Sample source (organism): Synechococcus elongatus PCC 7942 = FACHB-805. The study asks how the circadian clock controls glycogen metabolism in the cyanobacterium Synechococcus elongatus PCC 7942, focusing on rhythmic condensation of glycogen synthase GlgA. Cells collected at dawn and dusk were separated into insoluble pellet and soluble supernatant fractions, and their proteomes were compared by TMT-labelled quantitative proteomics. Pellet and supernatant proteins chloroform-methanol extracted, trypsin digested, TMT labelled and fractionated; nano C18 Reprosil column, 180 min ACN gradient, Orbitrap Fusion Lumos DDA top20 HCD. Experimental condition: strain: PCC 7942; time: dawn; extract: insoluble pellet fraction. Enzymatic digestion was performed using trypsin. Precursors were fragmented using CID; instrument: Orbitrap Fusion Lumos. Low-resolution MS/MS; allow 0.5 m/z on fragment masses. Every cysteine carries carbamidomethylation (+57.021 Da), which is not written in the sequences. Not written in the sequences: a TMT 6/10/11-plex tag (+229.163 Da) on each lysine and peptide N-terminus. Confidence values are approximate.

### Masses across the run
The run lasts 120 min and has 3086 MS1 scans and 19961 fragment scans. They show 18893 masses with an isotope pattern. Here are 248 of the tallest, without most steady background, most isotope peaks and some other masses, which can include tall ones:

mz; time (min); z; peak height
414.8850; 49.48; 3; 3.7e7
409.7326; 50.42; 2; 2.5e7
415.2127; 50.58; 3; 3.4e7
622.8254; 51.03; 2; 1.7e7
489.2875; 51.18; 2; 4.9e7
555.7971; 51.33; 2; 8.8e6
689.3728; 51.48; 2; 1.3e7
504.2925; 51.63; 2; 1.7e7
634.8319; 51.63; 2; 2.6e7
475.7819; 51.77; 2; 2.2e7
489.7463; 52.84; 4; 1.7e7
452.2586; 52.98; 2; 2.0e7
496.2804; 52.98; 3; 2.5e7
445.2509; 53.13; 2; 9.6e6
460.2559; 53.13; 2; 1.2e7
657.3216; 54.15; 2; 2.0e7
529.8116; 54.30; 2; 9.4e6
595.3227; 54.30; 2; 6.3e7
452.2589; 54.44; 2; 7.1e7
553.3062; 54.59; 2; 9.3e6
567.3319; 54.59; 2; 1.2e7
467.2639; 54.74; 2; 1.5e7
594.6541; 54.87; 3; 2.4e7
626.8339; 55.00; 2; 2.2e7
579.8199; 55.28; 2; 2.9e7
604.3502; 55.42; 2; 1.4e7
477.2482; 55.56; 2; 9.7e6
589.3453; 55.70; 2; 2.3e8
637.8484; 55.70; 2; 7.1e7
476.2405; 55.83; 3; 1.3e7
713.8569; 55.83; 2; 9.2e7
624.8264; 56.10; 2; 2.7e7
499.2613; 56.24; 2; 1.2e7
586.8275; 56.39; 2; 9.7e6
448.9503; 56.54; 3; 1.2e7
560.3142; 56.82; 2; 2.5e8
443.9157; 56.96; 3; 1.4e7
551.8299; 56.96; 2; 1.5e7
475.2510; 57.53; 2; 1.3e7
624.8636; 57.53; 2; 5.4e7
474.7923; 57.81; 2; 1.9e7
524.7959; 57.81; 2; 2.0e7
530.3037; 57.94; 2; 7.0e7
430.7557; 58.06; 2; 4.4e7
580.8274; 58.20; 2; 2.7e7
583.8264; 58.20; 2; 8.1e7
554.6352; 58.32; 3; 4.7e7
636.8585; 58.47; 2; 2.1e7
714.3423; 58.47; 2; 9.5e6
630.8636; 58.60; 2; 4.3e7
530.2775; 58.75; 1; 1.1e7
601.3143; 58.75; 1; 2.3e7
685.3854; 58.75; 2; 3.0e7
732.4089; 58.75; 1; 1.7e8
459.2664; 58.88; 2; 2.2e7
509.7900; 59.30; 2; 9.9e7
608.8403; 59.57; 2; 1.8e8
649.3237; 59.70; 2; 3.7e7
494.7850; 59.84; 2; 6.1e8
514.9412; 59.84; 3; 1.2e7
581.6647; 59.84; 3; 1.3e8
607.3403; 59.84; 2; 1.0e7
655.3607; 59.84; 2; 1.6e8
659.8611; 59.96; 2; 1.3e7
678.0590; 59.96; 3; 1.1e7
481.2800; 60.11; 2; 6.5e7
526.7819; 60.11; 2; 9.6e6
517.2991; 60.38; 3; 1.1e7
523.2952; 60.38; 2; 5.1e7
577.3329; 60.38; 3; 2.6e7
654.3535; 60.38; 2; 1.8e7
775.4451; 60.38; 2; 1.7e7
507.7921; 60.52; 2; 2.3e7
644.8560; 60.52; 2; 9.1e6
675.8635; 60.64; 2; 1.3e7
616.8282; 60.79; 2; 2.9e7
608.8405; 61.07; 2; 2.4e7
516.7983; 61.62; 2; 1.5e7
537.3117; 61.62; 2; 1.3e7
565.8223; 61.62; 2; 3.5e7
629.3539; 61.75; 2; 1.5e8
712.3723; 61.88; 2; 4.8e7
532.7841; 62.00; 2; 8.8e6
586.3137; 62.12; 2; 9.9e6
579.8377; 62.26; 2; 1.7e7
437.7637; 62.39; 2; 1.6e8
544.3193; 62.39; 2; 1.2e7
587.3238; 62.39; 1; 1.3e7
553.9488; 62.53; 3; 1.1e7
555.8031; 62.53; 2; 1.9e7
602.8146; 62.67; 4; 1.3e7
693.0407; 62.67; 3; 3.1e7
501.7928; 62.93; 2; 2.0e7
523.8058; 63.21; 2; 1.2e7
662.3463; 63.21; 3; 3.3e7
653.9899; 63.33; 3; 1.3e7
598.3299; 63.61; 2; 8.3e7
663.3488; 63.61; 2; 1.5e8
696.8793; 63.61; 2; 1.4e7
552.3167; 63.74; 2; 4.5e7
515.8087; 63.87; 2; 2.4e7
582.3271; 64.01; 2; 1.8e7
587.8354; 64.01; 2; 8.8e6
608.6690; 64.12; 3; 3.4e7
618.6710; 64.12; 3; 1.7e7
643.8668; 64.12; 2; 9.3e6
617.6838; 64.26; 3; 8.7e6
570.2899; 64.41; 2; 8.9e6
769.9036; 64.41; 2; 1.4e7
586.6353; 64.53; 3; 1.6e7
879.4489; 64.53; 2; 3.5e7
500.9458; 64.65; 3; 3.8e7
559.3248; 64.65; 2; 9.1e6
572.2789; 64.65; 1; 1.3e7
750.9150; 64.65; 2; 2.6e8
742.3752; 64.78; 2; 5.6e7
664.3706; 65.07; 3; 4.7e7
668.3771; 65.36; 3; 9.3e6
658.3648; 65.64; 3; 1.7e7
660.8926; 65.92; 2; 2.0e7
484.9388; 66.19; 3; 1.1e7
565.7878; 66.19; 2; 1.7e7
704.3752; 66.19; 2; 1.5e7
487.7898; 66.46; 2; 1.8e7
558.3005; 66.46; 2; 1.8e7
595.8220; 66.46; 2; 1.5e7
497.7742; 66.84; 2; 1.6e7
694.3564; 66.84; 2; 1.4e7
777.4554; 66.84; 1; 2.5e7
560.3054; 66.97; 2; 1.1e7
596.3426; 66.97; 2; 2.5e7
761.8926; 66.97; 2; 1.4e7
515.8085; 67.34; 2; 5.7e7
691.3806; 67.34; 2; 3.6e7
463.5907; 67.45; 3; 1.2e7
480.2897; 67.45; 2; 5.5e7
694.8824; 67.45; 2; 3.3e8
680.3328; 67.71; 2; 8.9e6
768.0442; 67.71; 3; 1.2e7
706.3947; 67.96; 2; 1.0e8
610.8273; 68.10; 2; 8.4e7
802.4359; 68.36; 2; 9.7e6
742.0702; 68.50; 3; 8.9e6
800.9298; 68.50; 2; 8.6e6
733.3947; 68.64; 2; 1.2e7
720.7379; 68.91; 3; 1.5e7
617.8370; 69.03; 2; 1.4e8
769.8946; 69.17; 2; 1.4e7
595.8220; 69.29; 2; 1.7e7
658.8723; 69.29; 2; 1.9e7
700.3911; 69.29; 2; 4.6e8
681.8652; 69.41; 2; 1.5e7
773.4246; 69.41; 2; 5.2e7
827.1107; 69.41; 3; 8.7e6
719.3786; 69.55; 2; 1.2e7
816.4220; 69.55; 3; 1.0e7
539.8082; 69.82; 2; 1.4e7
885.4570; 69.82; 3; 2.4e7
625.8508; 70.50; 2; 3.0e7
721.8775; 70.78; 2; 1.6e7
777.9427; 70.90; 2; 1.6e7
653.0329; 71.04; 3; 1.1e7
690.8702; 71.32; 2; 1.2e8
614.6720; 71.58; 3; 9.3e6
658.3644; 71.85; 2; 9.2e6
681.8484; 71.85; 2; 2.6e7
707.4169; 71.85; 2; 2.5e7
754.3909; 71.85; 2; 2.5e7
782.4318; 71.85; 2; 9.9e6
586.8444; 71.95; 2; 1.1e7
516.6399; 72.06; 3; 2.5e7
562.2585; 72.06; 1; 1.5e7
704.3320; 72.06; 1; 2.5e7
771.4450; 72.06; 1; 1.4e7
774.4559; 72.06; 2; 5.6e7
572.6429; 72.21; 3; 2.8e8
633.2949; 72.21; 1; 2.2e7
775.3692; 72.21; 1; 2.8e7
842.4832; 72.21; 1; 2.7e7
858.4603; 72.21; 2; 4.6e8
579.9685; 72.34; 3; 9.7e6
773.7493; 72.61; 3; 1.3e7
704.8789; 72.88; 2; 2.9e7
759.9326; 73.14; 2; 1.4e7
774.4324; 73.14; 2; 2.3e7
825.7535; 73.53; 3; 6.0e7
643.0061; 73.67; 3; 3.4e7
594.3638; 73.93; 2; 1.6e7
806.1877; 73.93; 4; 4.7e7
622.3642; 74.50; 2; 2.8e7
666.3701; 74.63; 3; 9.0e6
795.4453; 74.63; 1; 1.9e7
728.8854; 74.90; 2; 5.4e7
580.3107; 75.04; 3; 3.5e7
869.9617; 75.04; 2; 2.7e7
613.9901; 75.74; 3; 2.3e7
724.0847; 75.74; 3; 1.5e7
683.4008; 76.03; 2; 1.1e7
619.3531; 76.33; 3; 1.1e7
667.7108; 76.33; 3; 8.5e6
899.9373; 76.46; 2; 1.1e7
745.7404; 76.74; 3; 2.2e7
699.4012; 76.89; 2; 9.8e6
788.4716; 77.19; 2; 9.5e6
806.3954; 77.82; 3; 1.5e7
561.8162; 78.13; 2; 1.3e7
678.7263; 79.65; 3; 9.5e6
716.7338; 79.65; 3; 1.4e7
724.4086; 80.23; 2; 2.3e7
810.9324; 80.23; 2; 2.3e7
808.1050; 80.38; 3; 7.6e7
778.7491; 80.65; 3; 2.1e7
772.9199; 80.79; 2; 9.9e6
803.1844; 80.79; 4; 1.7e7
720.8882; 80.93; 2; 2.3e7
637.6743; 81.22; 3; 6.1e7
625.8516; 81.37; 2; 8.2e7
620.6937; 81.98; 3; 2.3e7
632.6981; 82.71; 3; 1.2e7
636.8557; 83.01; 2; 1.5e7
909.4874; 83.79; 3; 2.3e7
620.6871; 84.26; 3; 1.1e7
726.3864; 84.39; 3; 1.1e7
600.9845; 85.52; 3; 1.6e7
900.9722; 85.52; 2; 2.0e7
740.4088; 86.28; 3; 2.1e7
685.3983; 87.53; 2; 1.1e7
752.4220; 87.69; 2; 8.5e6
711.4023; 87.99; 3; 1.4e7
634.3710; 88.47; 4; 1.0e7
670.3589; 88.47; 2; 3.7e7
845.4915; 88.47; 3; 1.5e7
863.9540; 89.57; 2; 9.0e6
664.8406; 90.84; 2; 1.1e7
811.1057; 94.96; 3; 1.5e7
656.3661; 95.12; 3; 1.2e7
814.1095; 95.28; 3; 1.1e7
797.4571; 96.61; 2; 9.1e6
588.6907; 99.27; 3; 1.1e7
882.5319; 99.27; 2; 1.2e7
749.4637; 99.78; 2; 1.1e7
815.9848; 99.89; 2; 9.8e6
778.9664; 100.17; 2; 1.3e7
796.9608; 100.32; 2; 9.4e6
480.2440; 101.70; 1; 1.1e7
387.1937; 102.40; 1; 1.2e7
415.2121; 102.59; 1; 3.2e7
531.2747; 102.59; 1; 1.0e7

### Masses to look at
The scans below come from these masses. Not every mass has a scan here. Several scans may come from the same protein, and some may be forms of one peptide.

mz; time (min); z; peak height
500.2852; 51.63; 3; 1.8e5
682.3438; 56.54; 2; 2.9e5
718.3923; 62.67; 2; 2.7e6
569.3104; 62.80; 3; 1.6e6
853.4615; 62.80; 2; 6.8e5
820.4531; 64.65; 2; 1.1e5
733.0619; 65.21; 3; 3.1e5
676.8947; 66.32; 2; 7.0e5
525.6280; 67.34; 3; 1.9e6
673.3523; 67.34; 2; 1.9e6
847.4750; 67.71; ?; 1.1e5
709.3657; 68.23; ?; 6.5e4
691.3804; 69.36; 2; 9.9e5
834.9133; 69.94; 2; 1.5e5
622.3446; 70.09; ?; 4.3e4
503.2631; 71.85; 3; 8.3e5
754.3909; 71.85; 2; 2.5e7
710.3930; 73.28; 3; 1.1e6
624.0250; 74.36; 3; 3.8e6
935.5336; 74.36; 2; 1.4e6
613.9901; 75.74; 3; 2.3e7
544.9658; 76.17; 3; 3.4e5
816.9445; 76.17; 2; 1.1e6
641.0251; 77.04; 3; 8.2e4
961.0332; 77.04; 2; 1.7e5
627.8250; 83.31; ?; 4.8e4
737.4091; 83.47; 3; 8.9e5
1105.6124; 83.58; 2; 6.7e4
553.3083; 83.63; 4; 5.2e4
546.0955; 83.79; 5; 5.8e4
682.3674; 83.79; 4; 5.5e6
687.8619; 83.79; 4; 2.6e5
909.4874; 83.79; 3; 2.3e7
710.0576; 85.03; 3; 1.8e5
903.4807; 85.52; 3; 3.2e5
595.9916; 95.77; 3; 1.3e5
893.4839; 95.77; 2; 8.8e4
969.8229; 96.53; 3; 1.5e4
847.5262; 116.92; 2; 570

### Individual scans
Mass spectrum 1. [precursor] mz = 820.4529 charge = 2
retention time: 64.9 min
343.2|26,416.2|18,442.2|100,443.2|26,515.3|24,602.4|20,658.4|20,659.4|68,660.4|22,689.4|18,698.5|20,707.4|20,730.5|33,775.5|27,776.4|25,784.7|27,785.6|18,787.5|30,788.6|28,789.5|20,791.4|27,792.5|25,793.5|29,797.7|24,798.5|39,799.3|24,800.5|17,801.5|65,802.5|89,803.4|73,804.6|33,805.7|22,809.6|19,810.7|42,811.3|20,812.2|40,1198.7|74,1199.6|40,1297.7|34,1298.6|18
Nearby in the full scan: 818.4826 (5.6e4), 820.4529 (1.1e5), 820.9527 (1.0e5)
Fragment matches: {"442.2": "y4", "698.5": "b4", "1198.7": "b9", "343.2": "y3 or b1", "1297.7": "y12 or b10", "811.3": "parent-H2O++", "443.2": "y4 isotope", "1199.6": "b9 isotope"}
Top hit: INQLAQEGDVPAR (probable, 90%)
Protein: HlyC/CorC family transporter (Synpcc7942_2595, Q31JZ4)

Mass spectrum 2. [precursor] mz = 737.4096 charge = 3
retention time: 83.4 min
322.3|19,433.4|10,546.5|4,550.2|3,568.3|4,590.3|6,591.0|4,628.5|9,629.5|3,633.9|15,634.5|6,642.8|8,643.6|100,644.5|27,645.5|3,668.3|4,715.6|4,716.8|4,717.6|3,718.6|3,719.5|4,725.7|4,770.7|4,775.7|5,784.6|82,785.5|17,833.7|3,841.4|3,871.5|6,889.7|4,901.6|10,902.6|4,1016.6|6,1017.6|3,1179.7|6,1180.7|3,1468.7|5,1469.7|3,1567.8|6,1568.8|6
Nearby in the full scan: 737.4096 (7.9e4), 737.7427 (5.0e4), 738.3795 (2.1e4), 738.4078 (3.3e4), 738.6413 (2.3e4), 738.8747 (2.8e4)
Fragment matches: {"433.4": "y2", "546.5": "y3", "643.6": "y4", "322.3": "y4++", "841.4": "y14++", "628.5": "b3", "715.6": "b4", "901.6": "b6", "1016.6": "b7", "1179.7": "b8", "590.3": "b8++", "633.9": "b9++", "1468.7": "b11", "1567.8": "b12", "784.6": "b12++", "889.7": "b14++", "668.3": "b10-H2O++", "775.7": "b12-H2O++", "629.5": "b3 isotope", "644.5": "y4 isotope", "902.6": "b6 isotope", "1017.6": "b7 isotope", "1180.7": "b8 isotope", "1469.7": "b11 isotope", "1568.8": "b12 isotope"}
Top hit: LWVSSVDYSSDVPIGK (confident, 99%)
Protein: Isoleucine--tRNA ligase (ileS, Q5N1G1)

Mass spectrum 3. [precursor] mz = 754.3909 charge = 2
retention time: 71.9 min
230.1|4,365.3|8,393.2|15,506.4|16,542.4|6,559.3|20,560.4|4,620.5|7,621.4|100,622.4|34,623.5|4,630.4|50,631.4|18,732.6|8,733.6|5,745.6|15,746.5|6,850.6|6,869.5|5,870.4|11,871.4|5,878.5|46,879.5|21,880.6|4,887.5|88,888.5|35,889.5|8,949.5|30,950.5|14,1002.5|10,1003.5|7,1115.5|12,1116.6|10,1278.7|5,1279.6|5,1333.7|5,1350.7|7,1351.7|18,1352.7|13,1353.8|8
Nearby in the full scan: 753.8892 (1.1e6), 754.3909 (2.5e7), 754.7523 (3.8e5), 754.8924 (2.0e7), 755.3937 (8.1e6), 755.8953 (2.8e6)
Fragment matches: {"559.3": "y4", "630.4": "y5", "887.5": "y7", "1002.5": "y8", "1115.5": "y9", "393.2": "b1", "506.4": "b2", "621.4": "b3", "878.5": "b5", "949.5": "b6", "1333.7": "b9", "542.4": "y4-NH3", "869.5": "y7-H2O", "870.4": "y7-NH3", "365.3": "a1", "850.6": "a5", "745.6": "parent-H2O++", "560.4": "y4 isotope", "622.4": "b3 isotope", "631.4": "y5 isotope", "871.4": "y7-NH3 isotope", "879.5": "b5 isotope", "888.5": "y7 isotope", "950.5": "b6 isotope", "1003.5": "y8 isotope", "1116.6": "y9 isotope"}
Top hit: YLDQEAPWTR (confident, 99%)
Protein: Methionine--tRNA ligase (metG, Q31P47)

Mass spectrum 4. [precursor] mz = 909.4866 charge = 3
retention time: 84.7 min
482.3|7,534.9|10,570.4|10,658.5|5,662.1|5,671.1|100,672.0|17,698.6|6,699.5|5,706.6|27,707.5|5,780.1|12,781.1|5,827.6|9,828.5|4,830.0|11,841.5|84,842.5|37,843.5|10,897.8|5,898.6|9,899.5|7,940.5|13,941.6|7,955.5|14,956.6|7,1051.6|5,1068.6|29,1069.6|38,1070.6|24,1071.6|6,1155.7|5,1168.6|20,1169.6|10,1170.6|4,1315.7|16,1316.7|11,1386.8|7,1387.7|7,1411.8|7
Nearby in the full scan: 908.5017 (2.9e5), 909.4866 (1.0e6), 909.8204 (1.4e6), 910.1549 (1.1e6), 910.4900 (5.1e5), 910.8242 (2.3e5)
Fragment matches: {"482.3": "y4", "841.5": "y7", "940.5": "y8", "1069.6": "y9", "1168.6": "y10", "1315.7": "y11", "658.5": "y11++", "1386.8": "y12", "570.4": "b3", "827.6": "b5", "898.6": "b6", "955.5": "b7", "1068.6": "b8", "534.9": "b8++", "1155.7": "b9", "671.1": "b11++", "1411.8": "b12", "706.6": "b12++", "780.1": "b13++", "662.1": "b11-H2O++", "828.5": "b5 isotope", "842.5": "y7 isotope", "899.5": "b6 isotope", "956.6": "b7 isotope", "1070.6": "y9 isotope", "1169.6": "y10 isotope", "1316.7": "y11 isotope", "1387.7": "y12 isotope"}
Top hit: QLVEQAGISNAAFVEVPFDHLGR (confident, 99%)
Protein: Allophycocyanin, beta subunit (apcF, O50209)

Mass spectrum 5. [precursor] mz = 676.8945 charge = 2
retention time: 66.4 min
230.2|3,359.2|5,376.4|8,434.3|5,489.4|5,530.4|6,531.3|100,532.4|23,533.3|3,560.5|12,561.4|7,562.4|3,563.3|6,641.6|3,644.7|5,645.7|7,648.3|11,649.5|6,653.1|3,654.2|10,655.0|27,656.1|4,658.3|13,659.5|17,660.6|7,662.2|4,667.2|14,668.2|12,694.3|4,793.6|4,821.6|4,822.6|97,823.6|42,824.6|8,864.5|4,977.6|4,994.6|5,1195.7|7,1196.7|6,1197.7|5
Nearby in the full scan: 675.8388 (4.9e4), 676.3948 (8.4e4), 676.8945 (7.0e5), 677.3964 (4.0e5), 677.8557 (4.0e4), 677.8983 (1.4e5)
Fragment matches: {"376.4": "y1", "489.4": "y2", "560.5": "y3", "659.5": "y4", "822.6": "y5", "994.6": "y7", "531.3": "b3", "694.3": "b4", "793.6": "b5", "864.5": "b6", "641.6": "y4-H2O", "532.4": "b3 isotope", "660.6": "y4 isotope", "823.6": "y5 isotope"}
Top hit: EGN(deam)YVALK (confident, 98%)
Protein: Large ribosomal subunit protein uL2 (rplB, Q31L10)

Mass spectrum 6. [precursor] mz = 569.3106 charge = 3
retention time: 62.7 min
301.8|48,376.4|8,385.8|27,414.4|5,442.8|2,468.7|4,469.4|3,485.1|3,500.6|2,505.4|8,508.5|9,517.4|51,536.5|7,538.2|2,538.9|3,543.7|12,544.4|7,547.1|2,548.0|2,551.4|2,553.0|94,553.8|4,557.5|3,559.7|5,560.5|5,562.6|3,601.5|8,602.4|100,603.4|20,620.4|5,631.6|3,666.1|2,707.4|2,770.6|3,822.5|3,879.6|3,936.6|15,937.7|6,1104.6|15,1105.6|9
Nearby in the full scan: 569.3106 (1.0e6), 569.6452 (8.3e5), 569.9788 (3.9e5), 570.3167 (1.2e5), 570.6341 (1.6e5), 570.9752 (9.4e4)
Fragment matches: {"376.4": "y1", "505.4": "y2", "602.4": "y3", "301.8": "y3++", "770.6": "y5", "385.8": "y5++", "414.4": "y6++", "442.8": "y7++", "500.6": "y8++", "620.4": "b3", "707.4": "b4", "822.5": "b5", "879.6": "b6", "936.6": "b7", "468.7": "b7++", "517.4": "b8++", "1104.6": "b9", "553.0": "b9++", "601.5": "b10++", "666.1": "b11++", "508.5": "b8-H2O++", "543.7": "y9++ or b9-H2O++", "937.7": "b7 isotope", "1105.6": "b9 isotope"}
Top hit: YNISN(deam)GGPAPEK (confident, 99%)
Protein: phosphoglucomutase (alpha-D-glucose-1,6-bisphosphate-dependent) (Synpcc7942_0156, Q31RY1)

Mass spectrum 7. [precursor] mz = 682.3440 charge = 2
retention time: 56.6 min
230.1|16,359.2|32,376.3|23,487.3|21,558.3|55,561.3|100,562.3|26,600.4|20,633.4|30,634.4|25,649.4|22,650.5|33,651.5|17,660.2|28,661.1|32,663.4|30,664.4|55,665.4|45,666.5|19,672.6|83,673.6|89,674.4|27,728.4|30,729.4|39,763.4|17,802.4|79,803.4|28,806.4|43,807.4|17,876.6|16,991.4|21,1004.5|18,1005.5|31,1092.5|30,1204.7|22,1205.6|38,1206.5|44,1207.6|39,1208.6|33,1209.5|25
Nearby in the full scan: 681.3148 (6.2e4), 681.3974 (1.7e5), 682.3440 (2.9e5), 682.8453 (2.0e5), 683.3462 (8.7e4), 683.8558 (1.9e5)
Fragment matches: {"558.3": "y5", "1005.5": "y9", "359.2": "b1", "806.4": "b5", "1092.5": "b8", "660.2": "b4-NH3", "649.4": "a4", "673.6": "parent-H2O++", "807.4": "b5 isotope"}
Top hit: EGFNETGQPR (probable, 90%)
Protein: Amidase enhancer-like (Synpcc7942_1045, Q31PE4)

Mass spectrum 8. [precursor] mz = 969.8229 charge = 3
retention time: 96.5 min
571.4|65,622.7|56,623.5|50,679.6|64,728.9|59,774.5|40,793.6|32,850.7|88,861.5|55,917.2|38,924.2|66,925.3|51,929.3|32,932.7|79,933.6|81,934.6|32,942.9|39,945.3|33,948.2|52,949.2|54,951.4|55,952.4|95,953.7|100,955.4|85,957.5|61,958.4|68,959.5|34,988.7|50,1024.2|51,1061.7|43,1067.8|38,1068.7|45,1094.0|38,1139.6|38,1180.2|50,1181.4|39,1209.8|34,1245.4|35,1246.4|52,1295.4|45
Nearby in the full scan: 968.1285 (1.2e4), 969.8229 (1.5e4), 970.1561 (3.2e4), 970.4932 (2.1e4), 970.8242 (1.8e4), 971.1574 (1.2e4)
Fragment matches: {"774.5": "y8", "861.5": "y9", "932.7": "y10", "1061.7": "y11", "679.6": "b10++", "728.9": "b11++", "850.7": "b13++", "924.2": "b14++", "988.7": "b15++", "1024.2": "b16++", "1067.8": "b17++", "1295.4": "b22++"}
Top hit: LIHACGM(ox)TDIVQDFEASATALVSGR (probable, 90%)
Protein: Precorrin-8X methylmutase (Synpcc7942_1852, Q31M37)

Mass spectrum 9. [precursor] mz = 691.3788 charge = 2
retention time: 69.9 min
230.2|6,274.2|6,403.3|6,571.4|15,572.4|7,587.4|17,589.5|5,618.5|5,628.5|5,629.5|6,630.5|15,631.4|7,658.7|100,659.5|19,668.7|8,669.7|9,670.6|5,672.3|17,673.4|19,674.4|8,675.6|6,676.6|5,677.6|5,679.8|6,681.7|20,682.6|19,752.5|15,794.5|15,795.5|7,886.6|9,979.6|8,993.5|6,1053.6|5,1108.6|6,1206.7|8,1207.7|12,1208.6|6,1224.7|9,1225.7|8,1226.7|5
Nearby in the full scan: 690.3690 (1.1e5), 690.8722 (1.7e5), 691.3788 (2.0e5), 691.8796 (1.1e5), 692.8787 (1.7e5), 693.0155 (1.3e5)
Fragment matches: {"589.5": "y5", "752.5": "y6", "1053.6": "y9", "630.5": "b4", "993.5": "b7", "1207.7": "b9", "571.4": "y5-H2O", "631.4": "b4 isotope", "1208.6": "b9 isotope"}
Top hit: VVSDYAEITR (confident, 99%)
Protein: Large ribosomal subunit protein uL2 (rplB, Q31L10)

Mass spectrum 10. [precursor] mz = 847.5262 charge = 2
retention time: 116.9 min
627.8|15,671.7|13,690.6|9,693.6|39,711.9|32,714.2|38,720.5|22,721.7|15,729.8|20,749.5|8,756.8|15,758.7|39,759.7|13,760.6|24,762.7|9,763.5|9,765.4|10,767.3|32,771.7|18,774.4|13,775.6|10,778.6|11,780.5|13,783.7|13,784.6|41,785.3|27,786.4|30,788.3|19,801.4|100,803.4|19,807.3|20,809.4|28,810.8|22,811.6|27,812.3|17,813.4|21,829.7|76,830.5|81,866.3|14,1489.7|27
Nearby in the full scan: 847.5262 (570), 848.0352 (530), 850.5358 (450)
Fragment matches: no ion series assigned
Top hit: unassigned

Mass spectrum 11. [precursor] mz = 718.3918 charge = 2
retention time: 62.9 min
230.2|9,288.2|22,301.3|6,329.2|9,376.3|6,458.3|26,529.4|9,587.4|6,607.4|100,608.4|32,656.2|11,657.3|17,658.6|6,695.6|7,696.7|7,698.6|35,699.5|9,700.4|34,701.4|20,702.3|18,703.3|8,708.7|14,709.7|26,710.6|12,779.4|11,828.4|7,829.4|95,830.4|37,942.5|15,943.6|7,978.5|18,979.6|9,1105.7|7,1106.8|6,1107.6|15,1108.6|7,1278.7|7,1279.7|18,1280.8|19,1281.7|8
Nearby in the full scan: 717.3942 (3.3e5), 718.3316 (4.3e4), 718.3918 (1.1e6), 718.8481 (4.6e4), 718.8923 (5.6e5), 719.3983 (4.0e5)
Fragment matches: {"607.4": "y5", "779.4": "y7", "978.5": "y9", "1107.6": "y10", "329.2": "b1", "458.3": "b2", "529.4": "b3", "657.3": "b4", "829.4": "b6", "942.5": "b7", "1105.7": "b8", "301.3": "a1", "709.7": "parent-H2O++", "608.4": "y5 isotope", "830.4": "b6 isotope", "943.6": "b7 isotope", "979.6": "y9 isotope", "1106.8": "b8 isotope", "1108.6": "y10 isotope"}
Top hit: VEAQGDIYVGR (confident, 99%)
Protein: Methionine--tRNA ligase (metG, Q31P47)

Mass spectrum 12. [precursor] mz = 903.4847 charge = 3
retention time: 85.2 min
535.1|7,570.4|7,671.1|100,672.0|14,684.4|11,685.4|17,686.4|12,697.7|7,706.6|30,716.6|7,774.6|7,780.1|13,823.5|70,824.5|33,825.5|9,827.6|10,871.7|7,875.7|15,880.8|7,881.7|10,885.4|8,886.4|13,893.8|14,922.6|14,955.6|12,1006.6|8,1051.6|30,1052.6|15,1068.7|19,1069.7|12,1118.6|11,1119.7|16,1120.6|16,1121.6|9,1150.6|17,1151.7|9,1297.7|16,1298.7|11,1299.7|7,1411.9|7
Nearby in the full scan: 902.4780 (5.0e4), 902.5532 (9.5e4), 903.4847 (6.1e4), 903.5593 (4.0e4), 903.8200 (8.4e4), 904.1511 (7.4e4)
Fragment matches: no ion series assigned
Top hit: no confident match

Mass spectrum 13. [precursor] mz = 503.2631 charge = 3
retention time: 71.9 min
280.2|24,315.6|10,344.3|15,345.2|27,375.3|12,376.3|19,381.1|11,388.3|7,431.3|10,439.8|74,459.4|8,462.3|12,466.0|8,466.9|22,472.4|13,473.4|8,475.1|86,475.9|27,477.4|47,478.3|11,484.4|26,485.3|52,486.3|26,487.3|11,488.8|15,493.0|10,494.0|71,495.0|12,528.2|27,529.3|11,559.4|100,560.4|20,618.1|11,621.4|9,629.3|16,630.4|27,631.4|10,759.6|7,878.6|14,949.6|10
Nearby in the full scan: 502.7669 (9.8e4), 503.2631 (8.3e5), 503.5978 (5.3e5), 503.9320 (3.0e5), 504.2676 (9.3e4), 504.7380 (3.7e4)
Same neutral mass as scan 3, at another charge and at about the same time. The peaks in common include scan 3's b3, b5, b6, y4 and y5.
Fragment matches: {"462.3": "y3", "559.4": "y4", "280.2": "y4++", "630.4": "y5", "315.6": "y5++", "759.6": "y6", "621.4": "b3", "878.6": "b5", "439.8": "b5++", "949.6": "b6", "475.1": "b6++", "560.4": "y4 isotope", "631.4": "y5 isotope"}
Top hit: YLDQEAPWTR (confident, 99%)
Protein: Methionine--tRNA ligase (metG, Q31P47)

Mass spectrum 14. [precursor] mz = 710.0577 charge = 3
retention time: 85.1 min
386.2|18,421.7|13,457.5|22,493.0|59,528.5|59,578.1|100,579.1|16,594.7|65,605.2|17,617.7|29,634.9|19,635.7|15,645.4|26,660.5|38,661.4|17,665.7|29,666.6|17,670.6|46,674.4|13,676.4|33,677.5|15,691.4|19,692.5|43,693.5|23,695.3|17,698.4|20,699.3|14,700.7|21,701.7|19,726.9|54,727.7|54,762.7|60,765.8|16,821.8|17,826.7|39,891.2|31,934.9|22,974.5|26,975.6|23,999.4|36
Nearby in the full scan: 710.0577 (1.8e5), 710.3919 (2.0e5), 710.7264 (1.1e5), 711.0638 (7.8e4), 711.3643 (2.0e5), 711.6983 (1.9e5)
Fragment matches: {"605.2": "y5", "676.4": "y6", "974.5": "y9", "386.2": "b1", "457.5": "b8++", "493.0": "b9++", "528.5": "b10++", "578.1": "b11++", "634.9": "b12++", "670.6": "b13++", "726.9": "b14++", "762.7": "b15++", "826.7": "b16++", "891.2": "b17++", "934.9": "b18++", "999.4": "b19++", "677.5": "y6 isotope"}
Top hit: RGGSAIAAAAVNAIAQESEL (confident, 99%)
Protein: Precorrin-8X methylmutase (Synpcc7942_1852, Q31M37)

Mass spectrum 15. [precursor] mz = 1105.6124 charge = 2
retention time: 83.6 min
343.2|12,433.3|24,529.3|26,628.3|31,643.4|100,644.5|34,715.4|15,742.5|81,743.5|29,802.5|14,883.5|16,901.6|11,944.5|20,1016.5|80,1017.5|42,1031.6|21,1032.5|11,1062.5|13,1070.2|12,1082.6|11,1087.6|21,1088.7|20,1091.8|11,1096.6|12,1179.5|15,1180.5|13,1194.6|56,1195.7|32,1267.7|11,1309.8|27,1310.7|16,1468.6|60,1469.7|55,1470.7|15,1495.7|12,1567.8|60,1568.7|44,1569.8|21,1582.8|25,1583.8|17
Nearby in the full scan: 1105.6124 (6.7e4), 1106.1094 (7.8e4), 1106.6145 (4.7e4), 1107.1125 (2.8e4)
Same neutral mass as scan 2, in a different charge state and at about the same time. Shared peaks include that scan's b4, b6, b7, b8, b11, b12, y2 and y4.
Fragment matches: {"433.3": "y2", "643.4": "y4", "742.5": "y5", "944.5": "y7", "1031.6": "y8", "1194.6": "y9", "1309.8": "y10", "1495.7": "y12", "1582.8": "y13", "343.2": "b1", "529.3": "b2", "628.3": "b3", "715.4": "b4", "802.5": "b5", "901.6": "b6", "1016.5": "b7", "1179.5": "b8", "1468.6": "b11", "1567.8": "b12", "883.5": "b6-H2O", "1096.6": "parent-H2O++", "644.5": "y4 isotope", "743.5": "y5 isotope", "1017.5": "b7 isotope", "1032.5": "y8 isotope", "1180.5": "b8 isotope", "1195.7": "y9 isotope", "1310.7": "y10 isotope", "1469.7": "b11 isotope", "1568.7": "b12 isotope", "1583.8": "y13 isotope"}
Top hit: LWVSSVDYSSDVPIGK (confident, 99%)
Protein: Isoleucine--tRNA ligase (ileS, Q5N1G1)

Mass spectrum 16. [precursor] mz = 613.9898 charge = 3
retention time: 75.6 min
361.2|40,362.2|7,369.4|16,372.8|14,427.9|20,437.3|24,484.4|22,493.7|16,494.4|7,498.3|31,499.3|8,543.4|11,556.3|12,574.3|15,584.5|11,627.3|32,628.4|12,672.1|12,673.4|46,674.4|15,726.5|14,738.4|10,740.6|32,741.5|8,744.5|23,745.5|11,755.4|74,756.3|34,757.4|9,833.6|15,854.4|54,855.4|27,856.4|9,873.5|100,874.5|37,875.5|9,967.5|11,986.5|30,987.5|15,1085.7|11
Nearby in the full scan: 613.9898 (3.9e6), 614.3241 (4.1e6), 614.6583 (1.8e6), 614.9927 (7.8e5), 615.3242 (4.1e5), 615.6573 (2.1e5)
Fragment matches: {"361.2": "y2", "498.3": "y3", "627.3": "y4", "755.4": "y5", "854.4": "y6", "427.9": "y6++", "967.5": "y7", "484.4": "y7++", "584.5": "y9++", "574.3": "b3", "673.4": "b4", "744.5": "b5", "873.5": "b6", "437.3": "b6++", "986.5": "b7", "493.7": "b7++", "1085.7": "b8", "543.4": "b8++", "672.1": "b10++", "740.6": "b11++", "833.6": "b12++", "738.4": "y5-NH3", "556.3": "b3-H2O", "362.2": "y2 isotope", "499.3": "y3 isotope", "628.4": "y4 isotope", "674.4": "b4 isotope", "745.5": "b5 isotope", "756.3": "y5 isotope", "855.4": "y6 isotope", "874.5": "b6 isotope", "987.5": "b7 isotope"}
Top hit: EQSVAEIVQEHWR (confident, 99%)
Protein: phosphoglucomutase (alpha-D-glucose-1,6-bisphosphate-dependent) (Synpcc7942_0156, Q31RY1)

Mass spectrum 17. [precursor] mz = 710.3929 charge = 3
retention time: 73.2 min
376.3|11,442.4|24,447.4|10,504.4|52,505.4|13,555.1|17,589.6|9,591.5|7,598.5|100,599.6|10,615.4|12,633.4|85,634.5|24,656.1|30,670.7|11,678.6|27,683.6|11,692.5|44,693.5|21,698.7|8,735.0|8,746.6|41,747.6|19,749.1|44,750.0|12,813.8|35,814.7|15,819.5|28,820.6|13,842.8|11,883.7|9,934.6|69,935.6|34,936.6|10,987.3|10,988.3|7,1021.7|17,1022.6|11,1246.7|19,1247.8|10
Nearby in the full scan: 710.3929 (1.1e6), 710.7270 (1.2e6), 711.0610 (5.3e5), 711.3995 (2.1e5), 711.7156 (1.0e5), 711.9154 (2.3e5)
Fragment matches: {"376.3": "y1", "447.4": "y2", "504.4": "y3", "633.4": "y4", "746.6": "y5", "883.7": "y6", "442.4": "y6++", "555.1": "y8++", "598.5": "y9++", "656.1": "y10++", "591.5": "b3", "819.5": "b5", "934.6": "b6", "1021.7": "b7", "1246.7": "b9", "692.5": "b10++", "749.1": "b11++", "813.8": "b12++", "589.6": "y9-H2O++", "683.6": "b10-H2O++", "505.4": "y3 isotope", "634.5": "y4 isotope", "747.6": "y5 isotope", "820.6": "b5 isotope", "935.6": "b6 isotope", "1022.6": "b7 isotope", "1247.8": "b9 isotope"}
Top hit: TLFLDDSPQHLEGAK (confident, 99%)
Protein: HAD-superfamily hydrolase subfamily IA, variant 3 (Synpcc7942_1005, Q31PI4)

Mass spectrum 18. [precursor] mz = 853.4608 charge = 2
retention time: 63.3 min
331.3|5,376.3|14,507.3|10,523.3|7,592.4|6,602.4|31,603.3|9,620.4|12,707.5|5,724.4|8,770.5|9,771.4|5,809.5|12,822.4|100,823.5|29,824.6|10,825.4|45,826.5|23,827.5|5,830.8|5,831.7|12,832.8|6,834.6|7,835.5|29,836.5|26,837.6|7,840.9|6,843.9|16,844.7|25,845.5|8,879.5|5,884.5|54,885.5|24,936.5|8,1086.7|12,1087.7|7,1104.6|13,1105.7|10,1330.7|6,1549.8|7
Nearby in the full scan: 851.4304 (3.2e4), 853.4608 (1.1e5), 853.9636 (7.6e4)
Same neutral mass as scan 6, at another charge. The peaks in common include scan 6's b4, b5, b6, b7, b9, y1, y3 and y5.
Fragment matches: {"376.3": "y1", "602.4": "y3", "770.5": "y5", "884.5": "y7", "1086.7": "y9", "507.3": "b2", "620.4": "b3", "707.5": "b4", "822.4": "b5", "879.5": "b6", "936.5": "b7", "1104.6": "b9", "1330.7": "b11", "809.5": "y6-H2O", "592.4": "a3", "844.7": "parent-H2O++", "771.4": "y5 isotope", "823.5": "b5 isotope", "885.5": "y7 isotope", "1087.7": "y9 isotope", "1105.7": "b9 isotope"}
Top hit: YNISN(deam)GGPAPEK (confident, 99%)
Protein: phosphoglucomutase (alpha-D-glucose-1,6-bisphosphate-dependent) (Synpcc7942_0156, Q31RY1)

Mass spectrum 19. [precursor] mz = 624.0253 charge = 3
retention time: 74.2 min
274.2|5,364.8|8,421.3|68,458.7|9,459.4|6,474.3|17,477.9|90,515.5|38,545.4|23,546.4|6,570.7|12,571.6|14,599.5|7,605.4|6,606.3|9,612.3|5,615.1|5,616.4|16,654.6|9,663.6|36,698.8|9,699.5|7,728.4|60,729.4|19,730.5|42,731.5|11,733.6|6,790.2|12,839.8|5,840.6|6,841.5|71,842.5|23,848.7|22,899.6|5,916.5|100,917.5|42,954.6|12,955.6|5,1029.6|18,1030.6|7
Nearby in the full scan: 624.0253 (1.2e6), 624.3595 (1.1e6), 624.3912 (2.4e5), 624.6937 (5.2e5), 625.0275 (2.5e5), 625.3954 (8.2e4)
Fragment matches: {"274.2": "y2", "474.3": "y4", "545.4": "y5", "616.4": "y6", "730.5": "y7", "916.5": "y9", "458.7": "y9++", "1029.6": "y10", "515.5": "y10++", "599.5": "b4", "728.4": "b5", "364.8": "b5++", "841.5": "b6", "421.3": "b6++", "954.6": "b7", "477.9": "b7++", "570.7": "b9++", "663.6": "b11++", "848.7": "b15++", "899.6": "y9-NH3", "654.6": "b11-H2O++", "733.6": "b13-H2O++", "790.2": "b14-H2O++", "546.4": "y5 isotope", "729.4": "b5 isotope", "731.5": "y7 isotope", "842.5": "b6 isotope", "917.5": "y9 isotope", "955.6": "b7 isotope", "1030.6": "y10 isotope"}
Top hit: VQAAEIIN(deam)ANAASLVR (probable, 85%); or VQAAEIINAN(deam)AASLVR (unlikely, 10%)
Protein: Allophycocyanin, beta subunit (apcF, O50209)

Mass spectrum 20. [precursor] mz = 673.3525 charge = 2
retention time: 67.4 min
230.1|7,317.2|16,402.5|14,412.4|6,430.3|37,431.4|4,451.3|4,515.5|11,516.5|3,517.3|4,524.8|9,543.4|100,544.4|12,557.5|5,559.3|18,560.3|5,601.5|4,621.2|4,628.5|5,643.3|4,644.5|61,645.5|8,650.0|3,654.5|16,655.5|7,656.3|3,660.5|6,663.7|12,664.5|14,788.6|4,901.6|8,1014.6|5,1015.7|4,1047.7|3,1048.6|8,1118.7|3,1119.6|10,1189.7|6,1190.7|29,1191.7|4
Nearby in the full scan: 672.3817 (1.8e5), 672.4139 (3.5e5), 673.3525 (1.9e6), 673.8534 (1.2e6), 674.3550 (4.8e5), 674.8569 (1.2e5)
Fragment matches: {"430.3": "b2", "660.5": "b4", "788.6": "b5", "901.6": "b6", "1048.6": "b7", "1119.6": "b8", "1190.7": "b9", "412.4": "b2-H2O", "402.5": "a2", "664.5": "parent-H2O++", "431.4": "b2 isotope", "1191.7": "b9 isotope"}
Top hit: EATEQLFAAH (confident, 98%)
Protein: HTH-type transcriptional activator CmpR (cmpR, Q9F1R2)

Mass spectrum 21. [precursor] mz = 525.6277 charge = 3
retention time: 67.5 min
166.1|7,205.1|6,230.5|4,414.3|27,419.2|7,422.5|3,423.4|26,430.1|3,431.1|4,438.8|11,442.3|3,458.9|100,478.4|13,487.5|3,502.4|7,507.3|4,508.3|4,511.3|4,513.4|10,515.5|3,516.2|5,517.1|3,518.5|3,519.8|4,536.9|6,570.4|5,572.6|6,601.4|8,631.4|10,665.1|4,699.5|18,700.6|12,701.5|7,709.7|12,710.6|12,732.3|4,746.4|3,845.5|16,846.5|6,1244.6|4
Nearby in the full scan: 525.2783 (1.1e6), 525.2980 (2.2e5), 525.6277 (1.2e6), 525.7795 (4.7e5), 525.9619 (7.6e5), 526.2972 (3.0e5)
Fragment matches: {"166.1": "y2++", "438.8": "y7++", "570.4": "b3", "699.5": "b4", "1244.6": "b9", "746.4": "y6-NH3", "414.3": "a2", "519.8": "parent-H2O+++"}
Top hit: VLQELSSEERR (confident, 99%)
Protein: Isoleucine--tRNA ligase (ileS, Q5N1G1)

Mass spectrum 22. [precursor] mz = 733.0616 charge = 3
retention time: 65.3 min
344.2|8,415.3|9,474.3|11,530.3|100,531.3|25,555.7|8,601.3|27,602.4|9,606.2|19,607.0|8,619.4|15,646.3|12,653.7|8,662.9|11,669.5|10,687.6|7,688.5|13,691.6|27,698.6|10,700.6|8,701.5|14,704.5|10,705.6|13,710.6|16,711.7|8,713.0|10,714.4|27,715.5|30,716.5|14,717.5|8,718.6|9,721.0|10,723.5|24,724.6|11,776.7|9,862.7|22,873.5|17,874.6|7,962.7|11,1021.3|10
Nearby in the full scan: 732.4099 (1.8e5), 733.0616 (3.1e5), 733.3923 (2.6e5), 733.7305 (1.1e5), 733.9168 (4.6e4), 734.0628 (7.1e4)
Fragment matches: {"474.3": "y4", "646.3": "y6", "873.5": "y9", "662.9": "b7++", "691.6": "b8++", "776.7": "b10++", "862.7": "b12++", "962.7": "b14++", "688.5": "a2", "874.6": "y9 isotope"}
Top hit: KECYATIGAVGN(deam)AEVR (confident, 98%)
Protein: Large ribosomal subunit protein uL2 (rplB, Q31L10)

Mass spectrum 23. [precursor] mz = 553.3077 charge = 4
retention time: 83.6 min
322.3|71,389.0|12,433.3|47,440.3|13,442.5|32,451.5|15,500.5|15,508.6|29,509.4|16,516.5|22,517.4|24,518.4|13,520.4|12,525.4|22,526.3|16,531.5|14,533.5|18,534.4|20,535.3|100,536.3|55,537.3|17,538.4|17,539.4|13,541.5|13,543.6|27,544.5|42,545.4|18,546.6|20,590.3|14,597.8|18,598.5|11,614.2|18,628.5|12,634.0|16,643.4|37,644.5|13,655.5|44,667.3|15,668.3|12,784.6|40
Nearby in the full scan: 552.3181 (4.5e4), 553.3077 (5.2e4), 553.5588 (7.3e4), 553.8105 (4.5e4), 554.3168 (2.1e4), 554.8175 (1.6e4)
The same neutral mass as scan 2, at another charge and at about the same time. The peaks in common include that scan's b3, b8++, b9++, b12++, y2, y3, y4 and y4++.
Fragment matches: {"433.3": "y2", "546.6": "y3", "643.4": "y4", "322.3": "y4++", "516.5": "y8++", "597.8": "y9++", "655.5": "y10++", "628.5": "b3", "590.3": "b8++", "634.0": "b9++", "784.6": "b12++", "644.5": "y4 isotope"}
Top hit: LWVSSVDYSSDVPIGK (probable, 90%)
Protein: Isoleucine--tRNA ligase (ileS, Q5N1G1)

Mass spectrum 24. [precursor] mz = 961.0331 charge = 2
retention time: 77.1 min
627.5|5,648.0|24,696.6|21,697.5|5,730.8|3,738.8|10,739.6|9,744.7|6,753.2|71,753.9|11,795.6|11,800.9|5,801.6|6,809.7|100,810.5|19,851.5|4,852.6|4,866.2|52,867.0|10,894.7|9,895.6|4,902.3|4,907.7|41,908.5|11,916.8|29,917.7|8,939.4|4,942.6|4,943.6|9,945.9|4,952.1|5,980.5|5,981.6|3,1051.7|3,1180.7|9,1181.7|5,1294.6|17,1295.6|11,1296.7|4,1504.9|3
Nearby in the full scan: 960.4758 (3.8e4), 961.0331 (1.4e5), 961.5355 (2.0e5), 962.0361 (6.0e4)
Fragment matches: {"627.5": "y6", "851.5": "b6", "980.5": "b7", "1051.7": "b8", "1180.7": "b9", "1294.6": "b10", "648.0": "b10++", "696.6": "b11++", "1504.9": "b12", "753.2": "b12++", "809.7": "b13++", "866.2": "b14++", "916.8": "b15++", "852.6": "y8-H2O", "907.7": "b15-H2O++", "952.1": "parent-H2O++", "981.6": "b7 isotope", "1181.7": "b9 isotope", "1295.6": "b10 isotope"}
Top hit: HGNTVLEAENPIILTA (confident, 99%)
Protein: Acetylornithine aminotransferase (argD, Q31PP6)

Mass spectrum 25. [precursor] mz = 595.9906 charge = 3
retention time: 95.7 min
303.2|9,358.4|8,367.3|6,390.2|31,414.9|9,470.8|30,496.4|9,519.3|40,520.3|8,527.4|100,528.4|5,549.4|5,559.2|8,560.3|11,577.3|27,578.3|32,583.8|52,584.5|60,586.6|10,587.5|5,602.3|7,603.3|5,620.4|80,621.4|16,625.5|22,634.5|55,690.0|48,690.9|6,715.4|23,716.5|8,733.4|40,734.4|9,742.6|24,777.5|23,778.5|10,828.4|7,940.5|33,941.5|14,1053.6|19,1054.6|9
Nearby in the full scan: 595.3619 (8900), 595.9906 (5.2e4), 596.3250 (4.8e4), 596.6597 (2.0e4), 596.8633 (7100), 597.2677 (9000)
Fragment matches: {"303.2": "y2", "390.2": "y3", "519.3": "y4", "620.4": "y5", "733.4": "y6", "367.3": "y6++", "549.4": "b3", "777.5": "b5", "940.5": "b6", "470.8": "b6++", "1053.6": "b7", "527.4": "b7++", "583.8": "b8++", "634.5": "b9++", "742.6": "b11++", "602.3": "y5-H2O", "715.4": "y6-H2O", "358.4": "y6-H2O++", "828.4": "y7-H2O", "414.9": "y7-H2O++", "496.4": "y8-H2O++", "625.5": "b9-H2O++", "690.0": "b10-H2O++", "520.3": "y4 isotope", "621.4": "y5 isotope", "716.5": "y6-H2O isotope", "734.4": "y6 isotope", "778.5": "b5 isotope", "941.5": "b6 isotope", "1054.6": "b7 isotope"}
Top hit: ATFLDYLLTESQR (confident, 99%)
Protein: HTH-type transcriptional activator CmpR (cmpR, Q9F1R2)

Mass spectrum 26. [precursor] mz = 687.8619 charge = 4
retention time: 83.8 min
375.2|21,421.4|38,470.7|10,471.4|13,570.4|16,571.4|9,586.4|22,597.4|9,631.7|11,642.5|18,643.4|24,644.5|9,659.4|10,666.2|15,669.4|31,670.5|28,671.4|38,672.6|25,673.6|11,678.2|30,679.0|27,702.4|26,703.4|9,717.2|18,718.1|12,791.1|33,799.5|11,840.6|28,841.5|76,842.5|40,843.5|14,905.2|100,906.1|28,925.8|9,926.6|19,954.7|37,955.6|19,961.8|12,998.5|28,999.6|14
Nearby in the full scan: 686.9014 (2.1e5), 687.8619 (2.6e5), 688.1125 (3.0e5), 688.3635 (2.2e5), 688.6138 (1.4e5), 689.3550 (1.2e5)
Fragment matches: {"597.4": "y5", "841.5": "y7", "421.4": "y7++", "669.4": "y11++", "961.8": "y18++", "471.4": "b2", "570.4": "b3", "905.2": "b15++", "954.7": "b16++", "799.5": "a5", "842.5": "y7 isotope"}
Top hit: QLVEQAGISNAAFVEVPFDHLGR with a sodium ion in place of a proton (+21.982 Da) (unlocalised) (possible, 40%); or something else (possible, 60%)
Protein: Allophycocyanin, beta subunit (apcF, O50209), if the peptide is right

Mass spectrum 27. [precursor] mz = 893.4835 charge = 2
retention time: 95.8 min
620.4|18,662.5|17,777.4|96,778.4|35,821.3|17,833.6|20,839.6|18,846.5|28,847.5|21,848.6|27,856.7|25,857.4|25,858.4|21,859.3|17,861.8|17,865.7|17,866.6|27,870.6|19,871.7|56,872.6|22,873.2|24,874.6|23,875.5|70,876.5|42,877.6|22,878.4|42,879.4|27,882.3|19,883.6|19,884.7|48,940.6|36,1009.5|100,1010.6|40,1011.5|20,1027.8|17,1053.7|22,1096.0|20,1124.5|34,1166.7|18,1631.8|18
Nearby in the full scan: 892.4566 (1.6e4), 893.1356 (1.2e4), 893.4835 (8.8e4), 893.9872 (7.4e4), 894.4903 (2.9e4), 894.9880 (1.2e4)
Same neutral mass as scan 25, in a different charge state and at about the same time. Recurring here: that scan's b5, b6, b7 and y5.
Fragment matches: {"620.4": "y5", "846.5": "y7", "1009.5": "y8", "1124.5": "y9", "662.5": "b4", "777.4": "b5", "940.6": "b6", "1053.7": "b7", "1166.7": "b8", "884.7": "parent-H2O++", "778.4": "b5 isotope", "1010.6": "y8 isotope"}
Top hit: ATFLDYLLTESQR (probable, 85%); or something else (unlikely, 15%)
Protein: HTH-type transcriptional activator CmpR (cmpR, Q9F1R2)

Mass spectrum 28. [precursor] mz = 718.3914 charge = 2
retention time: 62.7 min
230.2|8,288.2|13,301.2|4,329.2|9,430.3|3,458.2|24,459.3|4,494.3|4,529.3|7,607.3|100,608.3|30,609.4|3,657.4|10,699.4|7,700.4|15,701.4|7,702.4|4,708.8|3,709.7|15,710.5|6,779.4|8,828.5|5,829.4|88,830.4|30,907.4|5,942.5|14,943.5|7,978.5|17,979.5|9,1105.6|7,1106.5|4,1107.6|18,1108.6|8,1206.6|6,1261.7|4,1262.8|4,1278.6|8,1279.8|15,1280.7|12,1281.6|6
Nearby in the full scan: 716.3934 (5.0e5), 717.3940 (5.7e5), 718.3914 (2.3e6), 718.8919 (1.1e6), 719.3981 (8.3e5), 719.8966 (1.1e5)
Same precursor as scan 11 and at about the same time. The peaks in common include scan 11's b4, b6, b7, b8, y5, y7, y9 and y10.
Fragment matches: {"494.3": "y4", "607.3": "y5", "779.4": "y7", "907.4": "y8", "978.5": "y9", "1107.6": "y10", "329.2": "b1", "458.2": "b2", "529.3": "b3", "657.4": "b4", "829.4": "b6", "942.5": "b7", "1105.6": "b8", "1261.7": "b10", "301.2": "a1", "430.3": "a2", "459.3": "b2 isotope", "608.3": "y5 isotope", "830.4": "b6 isotope", "943.5": "b7 isotope", "979.5": "y9 isotope", "1106.5": "b8 isotope", "1108.6": "y10 isotope", "1262.8": "b10 isotope"}
Top hit: VEAQGDIYVGR (confident, 99%)
Protein: Methionine--tRNA ligase (metG, Q31P47)

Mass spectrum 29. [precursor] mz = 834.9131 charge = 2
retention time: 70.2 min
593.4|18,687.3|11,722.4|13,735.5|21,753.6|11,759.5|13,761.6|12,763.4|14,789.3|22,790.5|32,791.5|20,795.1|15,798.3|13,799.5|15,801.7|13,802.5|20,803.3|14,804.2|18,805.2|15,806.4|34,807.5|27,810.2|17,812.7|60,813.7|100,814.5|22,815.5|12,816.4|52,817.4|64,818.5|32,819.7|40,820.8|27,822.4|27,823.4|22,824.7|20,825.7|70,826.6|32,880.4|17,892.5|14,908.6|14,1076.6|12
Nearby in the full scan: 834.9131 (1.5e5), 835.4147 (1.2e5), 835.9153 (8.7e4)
Fragment matches: {"789.3": "y7", "1076.6": "y10", "593.4": "b3", "880.4": "b6", "825.7": "parent-H2O++"}
Top hit: SFESAEASAAQWR (possible, 60%); or something else (possible, 40%)
Protein: Amidase enhancer-like (Synpcc7942_1045, Q31PE4), if the peptide is right

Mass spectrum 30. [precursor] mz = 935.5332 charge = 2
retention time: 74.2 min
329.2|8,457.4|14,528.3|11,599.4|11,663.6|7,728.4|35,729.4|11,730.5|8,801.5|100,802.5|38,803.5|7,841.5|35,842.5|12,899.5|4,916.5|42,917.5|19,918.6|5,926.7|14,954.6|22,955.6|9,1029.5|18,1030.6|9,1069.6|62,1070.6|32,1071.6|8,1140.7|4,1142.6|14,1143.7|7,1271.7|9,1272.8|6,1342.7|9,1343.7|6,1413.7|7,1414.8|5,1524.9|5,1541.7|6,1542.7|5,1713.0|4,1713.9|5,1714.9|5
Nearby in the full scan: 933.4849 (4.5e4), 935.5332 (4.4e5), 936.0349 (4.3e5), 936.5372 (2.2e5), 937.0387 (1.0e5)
Same neutral mass as scan 19, in a different charge state and at about the same time. Shared peaks include scan 19's b4, b5, b6, b7, y7, y9 and y10.
Fragment matches: {"730.5": "y7", "801.5": "y8", "916.5": "y9", "1029.5": "y10", "1142.6": "y11", "1271.7": "y12", "1342.7": "y13", "1413.7": "y14", "1541.7": "y15", "329.2": "b1", "457.4": "b2", "528.3": "b3", "599.4": "b4", "728.4": "b5", "841.5": "b6", "954.6": "b7", "1069.6": "b8", "1140.7": "b9", "899.5": "y9-NH3", "1524.9": "y15-NH3", "926.7": "parent-H2O++", "729.4": "b5 isotope", "802.5": "y8 isotope", "842.5": "b6 isotope", "917.5": "y9 isotope", "955.6": "b7 isotope", "1030.6": "y10 isotope", "1070.6": "b8 isotope", "1143.7": "y11 isotope", "1272.8": "y12 isotope", "1343.7": "y13 isotope", "1414.8": "y14 isotope", "1542.7": "y15 isotope"}
Top hit: VQAAEIIN(deam)ANAASLVR (confident, 99%)
Protein: Allophycocyanin, beta subunit (apcF, O50209)

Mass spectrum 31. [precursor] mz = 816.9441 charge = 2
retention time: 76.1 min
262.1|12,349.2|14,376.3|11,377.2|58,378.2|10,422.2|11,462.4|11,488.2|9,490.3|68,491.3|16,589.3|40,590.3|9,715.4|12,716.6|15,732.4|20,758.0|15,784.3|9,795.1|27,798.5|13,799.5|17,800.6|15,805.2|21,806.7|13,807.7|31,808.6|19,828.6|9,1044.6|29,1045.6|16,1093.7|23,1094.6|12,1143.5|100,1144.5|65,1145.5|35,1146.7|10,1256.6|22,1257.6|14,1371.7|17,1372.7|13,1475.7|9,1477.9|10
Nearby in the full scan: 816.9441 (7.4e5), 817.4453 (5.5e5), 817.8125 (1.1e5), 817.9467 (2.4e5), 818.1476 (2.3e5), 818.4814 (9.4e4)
Fragment matches: {"262.1": "y2", "488.2": "y4", "589.3": "y5", "805.2": "y7", "1143.5": "y10", "1256.6": "y11", "377.2": "b1", "490.3": "b2", "715.4": "b4", "828.6": "b5", "1044.6": "b7", "1371.7": "b10", "349.2": "a1", "462.4": "a2", "807.7": "parent-H2O++", "378.2": "b1 isotope", "491.3": "b2 isotope", "590.3": "y5 isotope", "1045.6": "b7 isotope", "1144.5": "y10 isotope", "1257.6": "y11 isotope", "1372.7": "b10 isotope"}
Top hit: FLPQLSETPESR (confident, 99%)
Protein: Triosephosphate isomerase (tpiA, Q31NS8)

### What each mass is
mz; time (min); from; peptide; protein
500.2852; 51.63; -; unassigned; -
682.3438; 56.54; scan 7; EGFNETGQPR; Amidase enhancer-like (Q31PE4)
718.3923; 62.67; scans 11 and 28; VEAQGDIYVGR; metG
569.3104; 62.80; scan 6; YNISN(deam)GGPAPEK; phosphoglucomutase (alpha-D-glucose-1,6-bisphosphate-dependent) (Q31RY1)
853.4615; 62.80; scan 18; YNISN(deam)GGPAPEK; phosphoglucomutase (alpha-D-glucose-1,6-bisphosphate-dependent) (Q31RY1)
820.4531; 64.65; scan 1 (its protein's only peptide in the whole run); INQLAQEGDVPAR; HlyC/CorC family transporter (Q31JZ4) (rests on one peptide)
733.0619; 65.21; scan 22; KECYATIGAVGN(deam)AEVR; rplB
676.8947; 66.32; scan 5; EGN(deam)YVALK; rplB
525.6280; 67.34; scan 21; VLQELSSEERR; ileS
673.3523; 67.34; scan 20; EATEQLFAAH; cmpR
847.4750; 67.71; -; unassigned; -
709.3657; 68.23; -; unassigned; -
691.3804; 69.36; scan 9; VVSDYAEITR; rplB
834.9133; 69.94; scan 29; SFESAEASAAQWR (uncertain); Amidase enhancer-like (Q31PE4), if the peptide is right
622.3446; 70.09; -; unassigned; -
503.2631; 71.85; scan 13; YLDQEAPWTR; metG
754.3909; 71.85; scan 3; YLDQEAPWTR; metG
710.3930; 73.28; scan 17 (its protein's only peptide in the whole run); TLFLDDSPQHLEGAK; HAD-superfamily hydrolase subfamily IA, variant 3 (Q31PI4) (rests on one peptide)
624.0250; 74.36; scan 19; VQAAEIIN(deam)ANAASLVR (site uncertain); apcF
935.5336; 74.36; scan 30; VQAAEIIN(deam)ANAASLVR; apcF
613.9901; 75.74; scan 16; EQSVAEIVQEHWR; phosphoglucomutase (alpha-D-glucose-1,6-bisphosphate-dependent) (Q31RY1)
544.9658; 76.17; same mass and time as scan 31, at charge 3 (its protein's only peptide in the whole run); FLPQLSETPESR; tpiA (rests on one peptide)
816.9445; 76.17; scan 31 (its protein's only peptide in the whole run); FLPQLSETPESR; tpiA (rests on one peptide)
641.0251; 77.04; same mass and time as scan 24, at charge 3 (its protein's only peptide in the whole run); HGNTVLEAENPIILTA; argD (rests on one peptide)
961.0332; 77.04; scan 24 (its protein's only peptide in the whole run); HGNTVLEAENPIILTA; argD (rests on one peptide)
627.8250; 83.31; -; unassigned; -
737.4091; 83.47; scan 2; LWVSSVDYSSDVPIGK; ileS
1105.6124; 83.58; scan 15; LWVSSVDYSSDVPIGK; ileS
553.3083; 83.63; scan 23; LWVSSVDYSSDVPIGK; ileS
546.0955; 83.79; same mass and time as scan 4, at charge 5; QLVEQAGISNAAFVEVPFDHLGR; apcF
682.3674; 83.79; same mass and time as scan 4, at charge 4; QLVEQAGISNAAFVEVPFDHLGR; apcF
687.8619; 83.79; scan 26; QLVEQAGISNAAFVEVPFDHLGR plus a sodium ion in place of a proton (+21.982 Da), site not determined (only a guess); apcF, if the peptide is right
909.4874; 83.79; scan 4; QLVEQAGISNAAFVEVPFDHLGR; apcF
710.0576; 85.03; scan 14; RGGSAIAAAAVNAIAQESEL; Precorrin-8X methylmutase (Q31M37)
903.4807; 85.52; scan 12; unassigned; -
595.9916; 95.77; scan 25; ATFLDYLLTESQR; cmpR
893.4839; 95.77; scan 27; ATFLDYLLTESQR; cmpR
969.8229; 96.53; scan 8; LIHACGM(ox)TDIVQDFEASATALVSGR; Precorrin-8X methylmutase (Q31M37)
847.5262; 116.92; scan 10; unassigned; -

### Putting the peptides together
- Scans 2, 15, 21 and 23: 2 peptides of Isoleucine--tRNA ligase (ileS, Q5N1G1). These scans cover residues 108-118 and 639-654 of its 954 residues.
- Scans 3, 11, 13 and 28: 2 peptides of Methionine--tRNA ligase (metG, Q31P47). These scans cover residues 111-121 and 426-435 of its 525 residues.
- Scans 4, 19 and 30: 2 peptides of Allophycocyanin, beta subunit (apcF, O50209). These scans cover residues 38-53 and 140-162 of its 169 residues. Scan 26 may belong here too.
- Scans 5, 9 and 22: 3 peptides of Large ribosomal subunit protein uL2 (rplB, Q31L10). These scans cover residues 17-26, 168-175 and 186-201 of its 287 residues.
- Scans 6, 16 and 18: 2 peptides of phosphoglucomutase (alpha-D-glucose-1,6-bisphosphate-dependent) (Synpcc7942_0156, Q31RY1). These scans cover residues 127-138 and 393-405 of its 543 residues.
- Scans 8 and 14: 2 peptides of Precorrin-8X methylmutase (Synpcc7942_1852, Q31M37). These scans cover residues 39-63 and 190-209 of its 209 residues.
- Scans 20, 25 and 27: 2 peptides of HTH-type transcriptional activator CmpR (cmpR, Q9F1R2). These scans cover residues 204-213 and 285-297 of its 323 residues.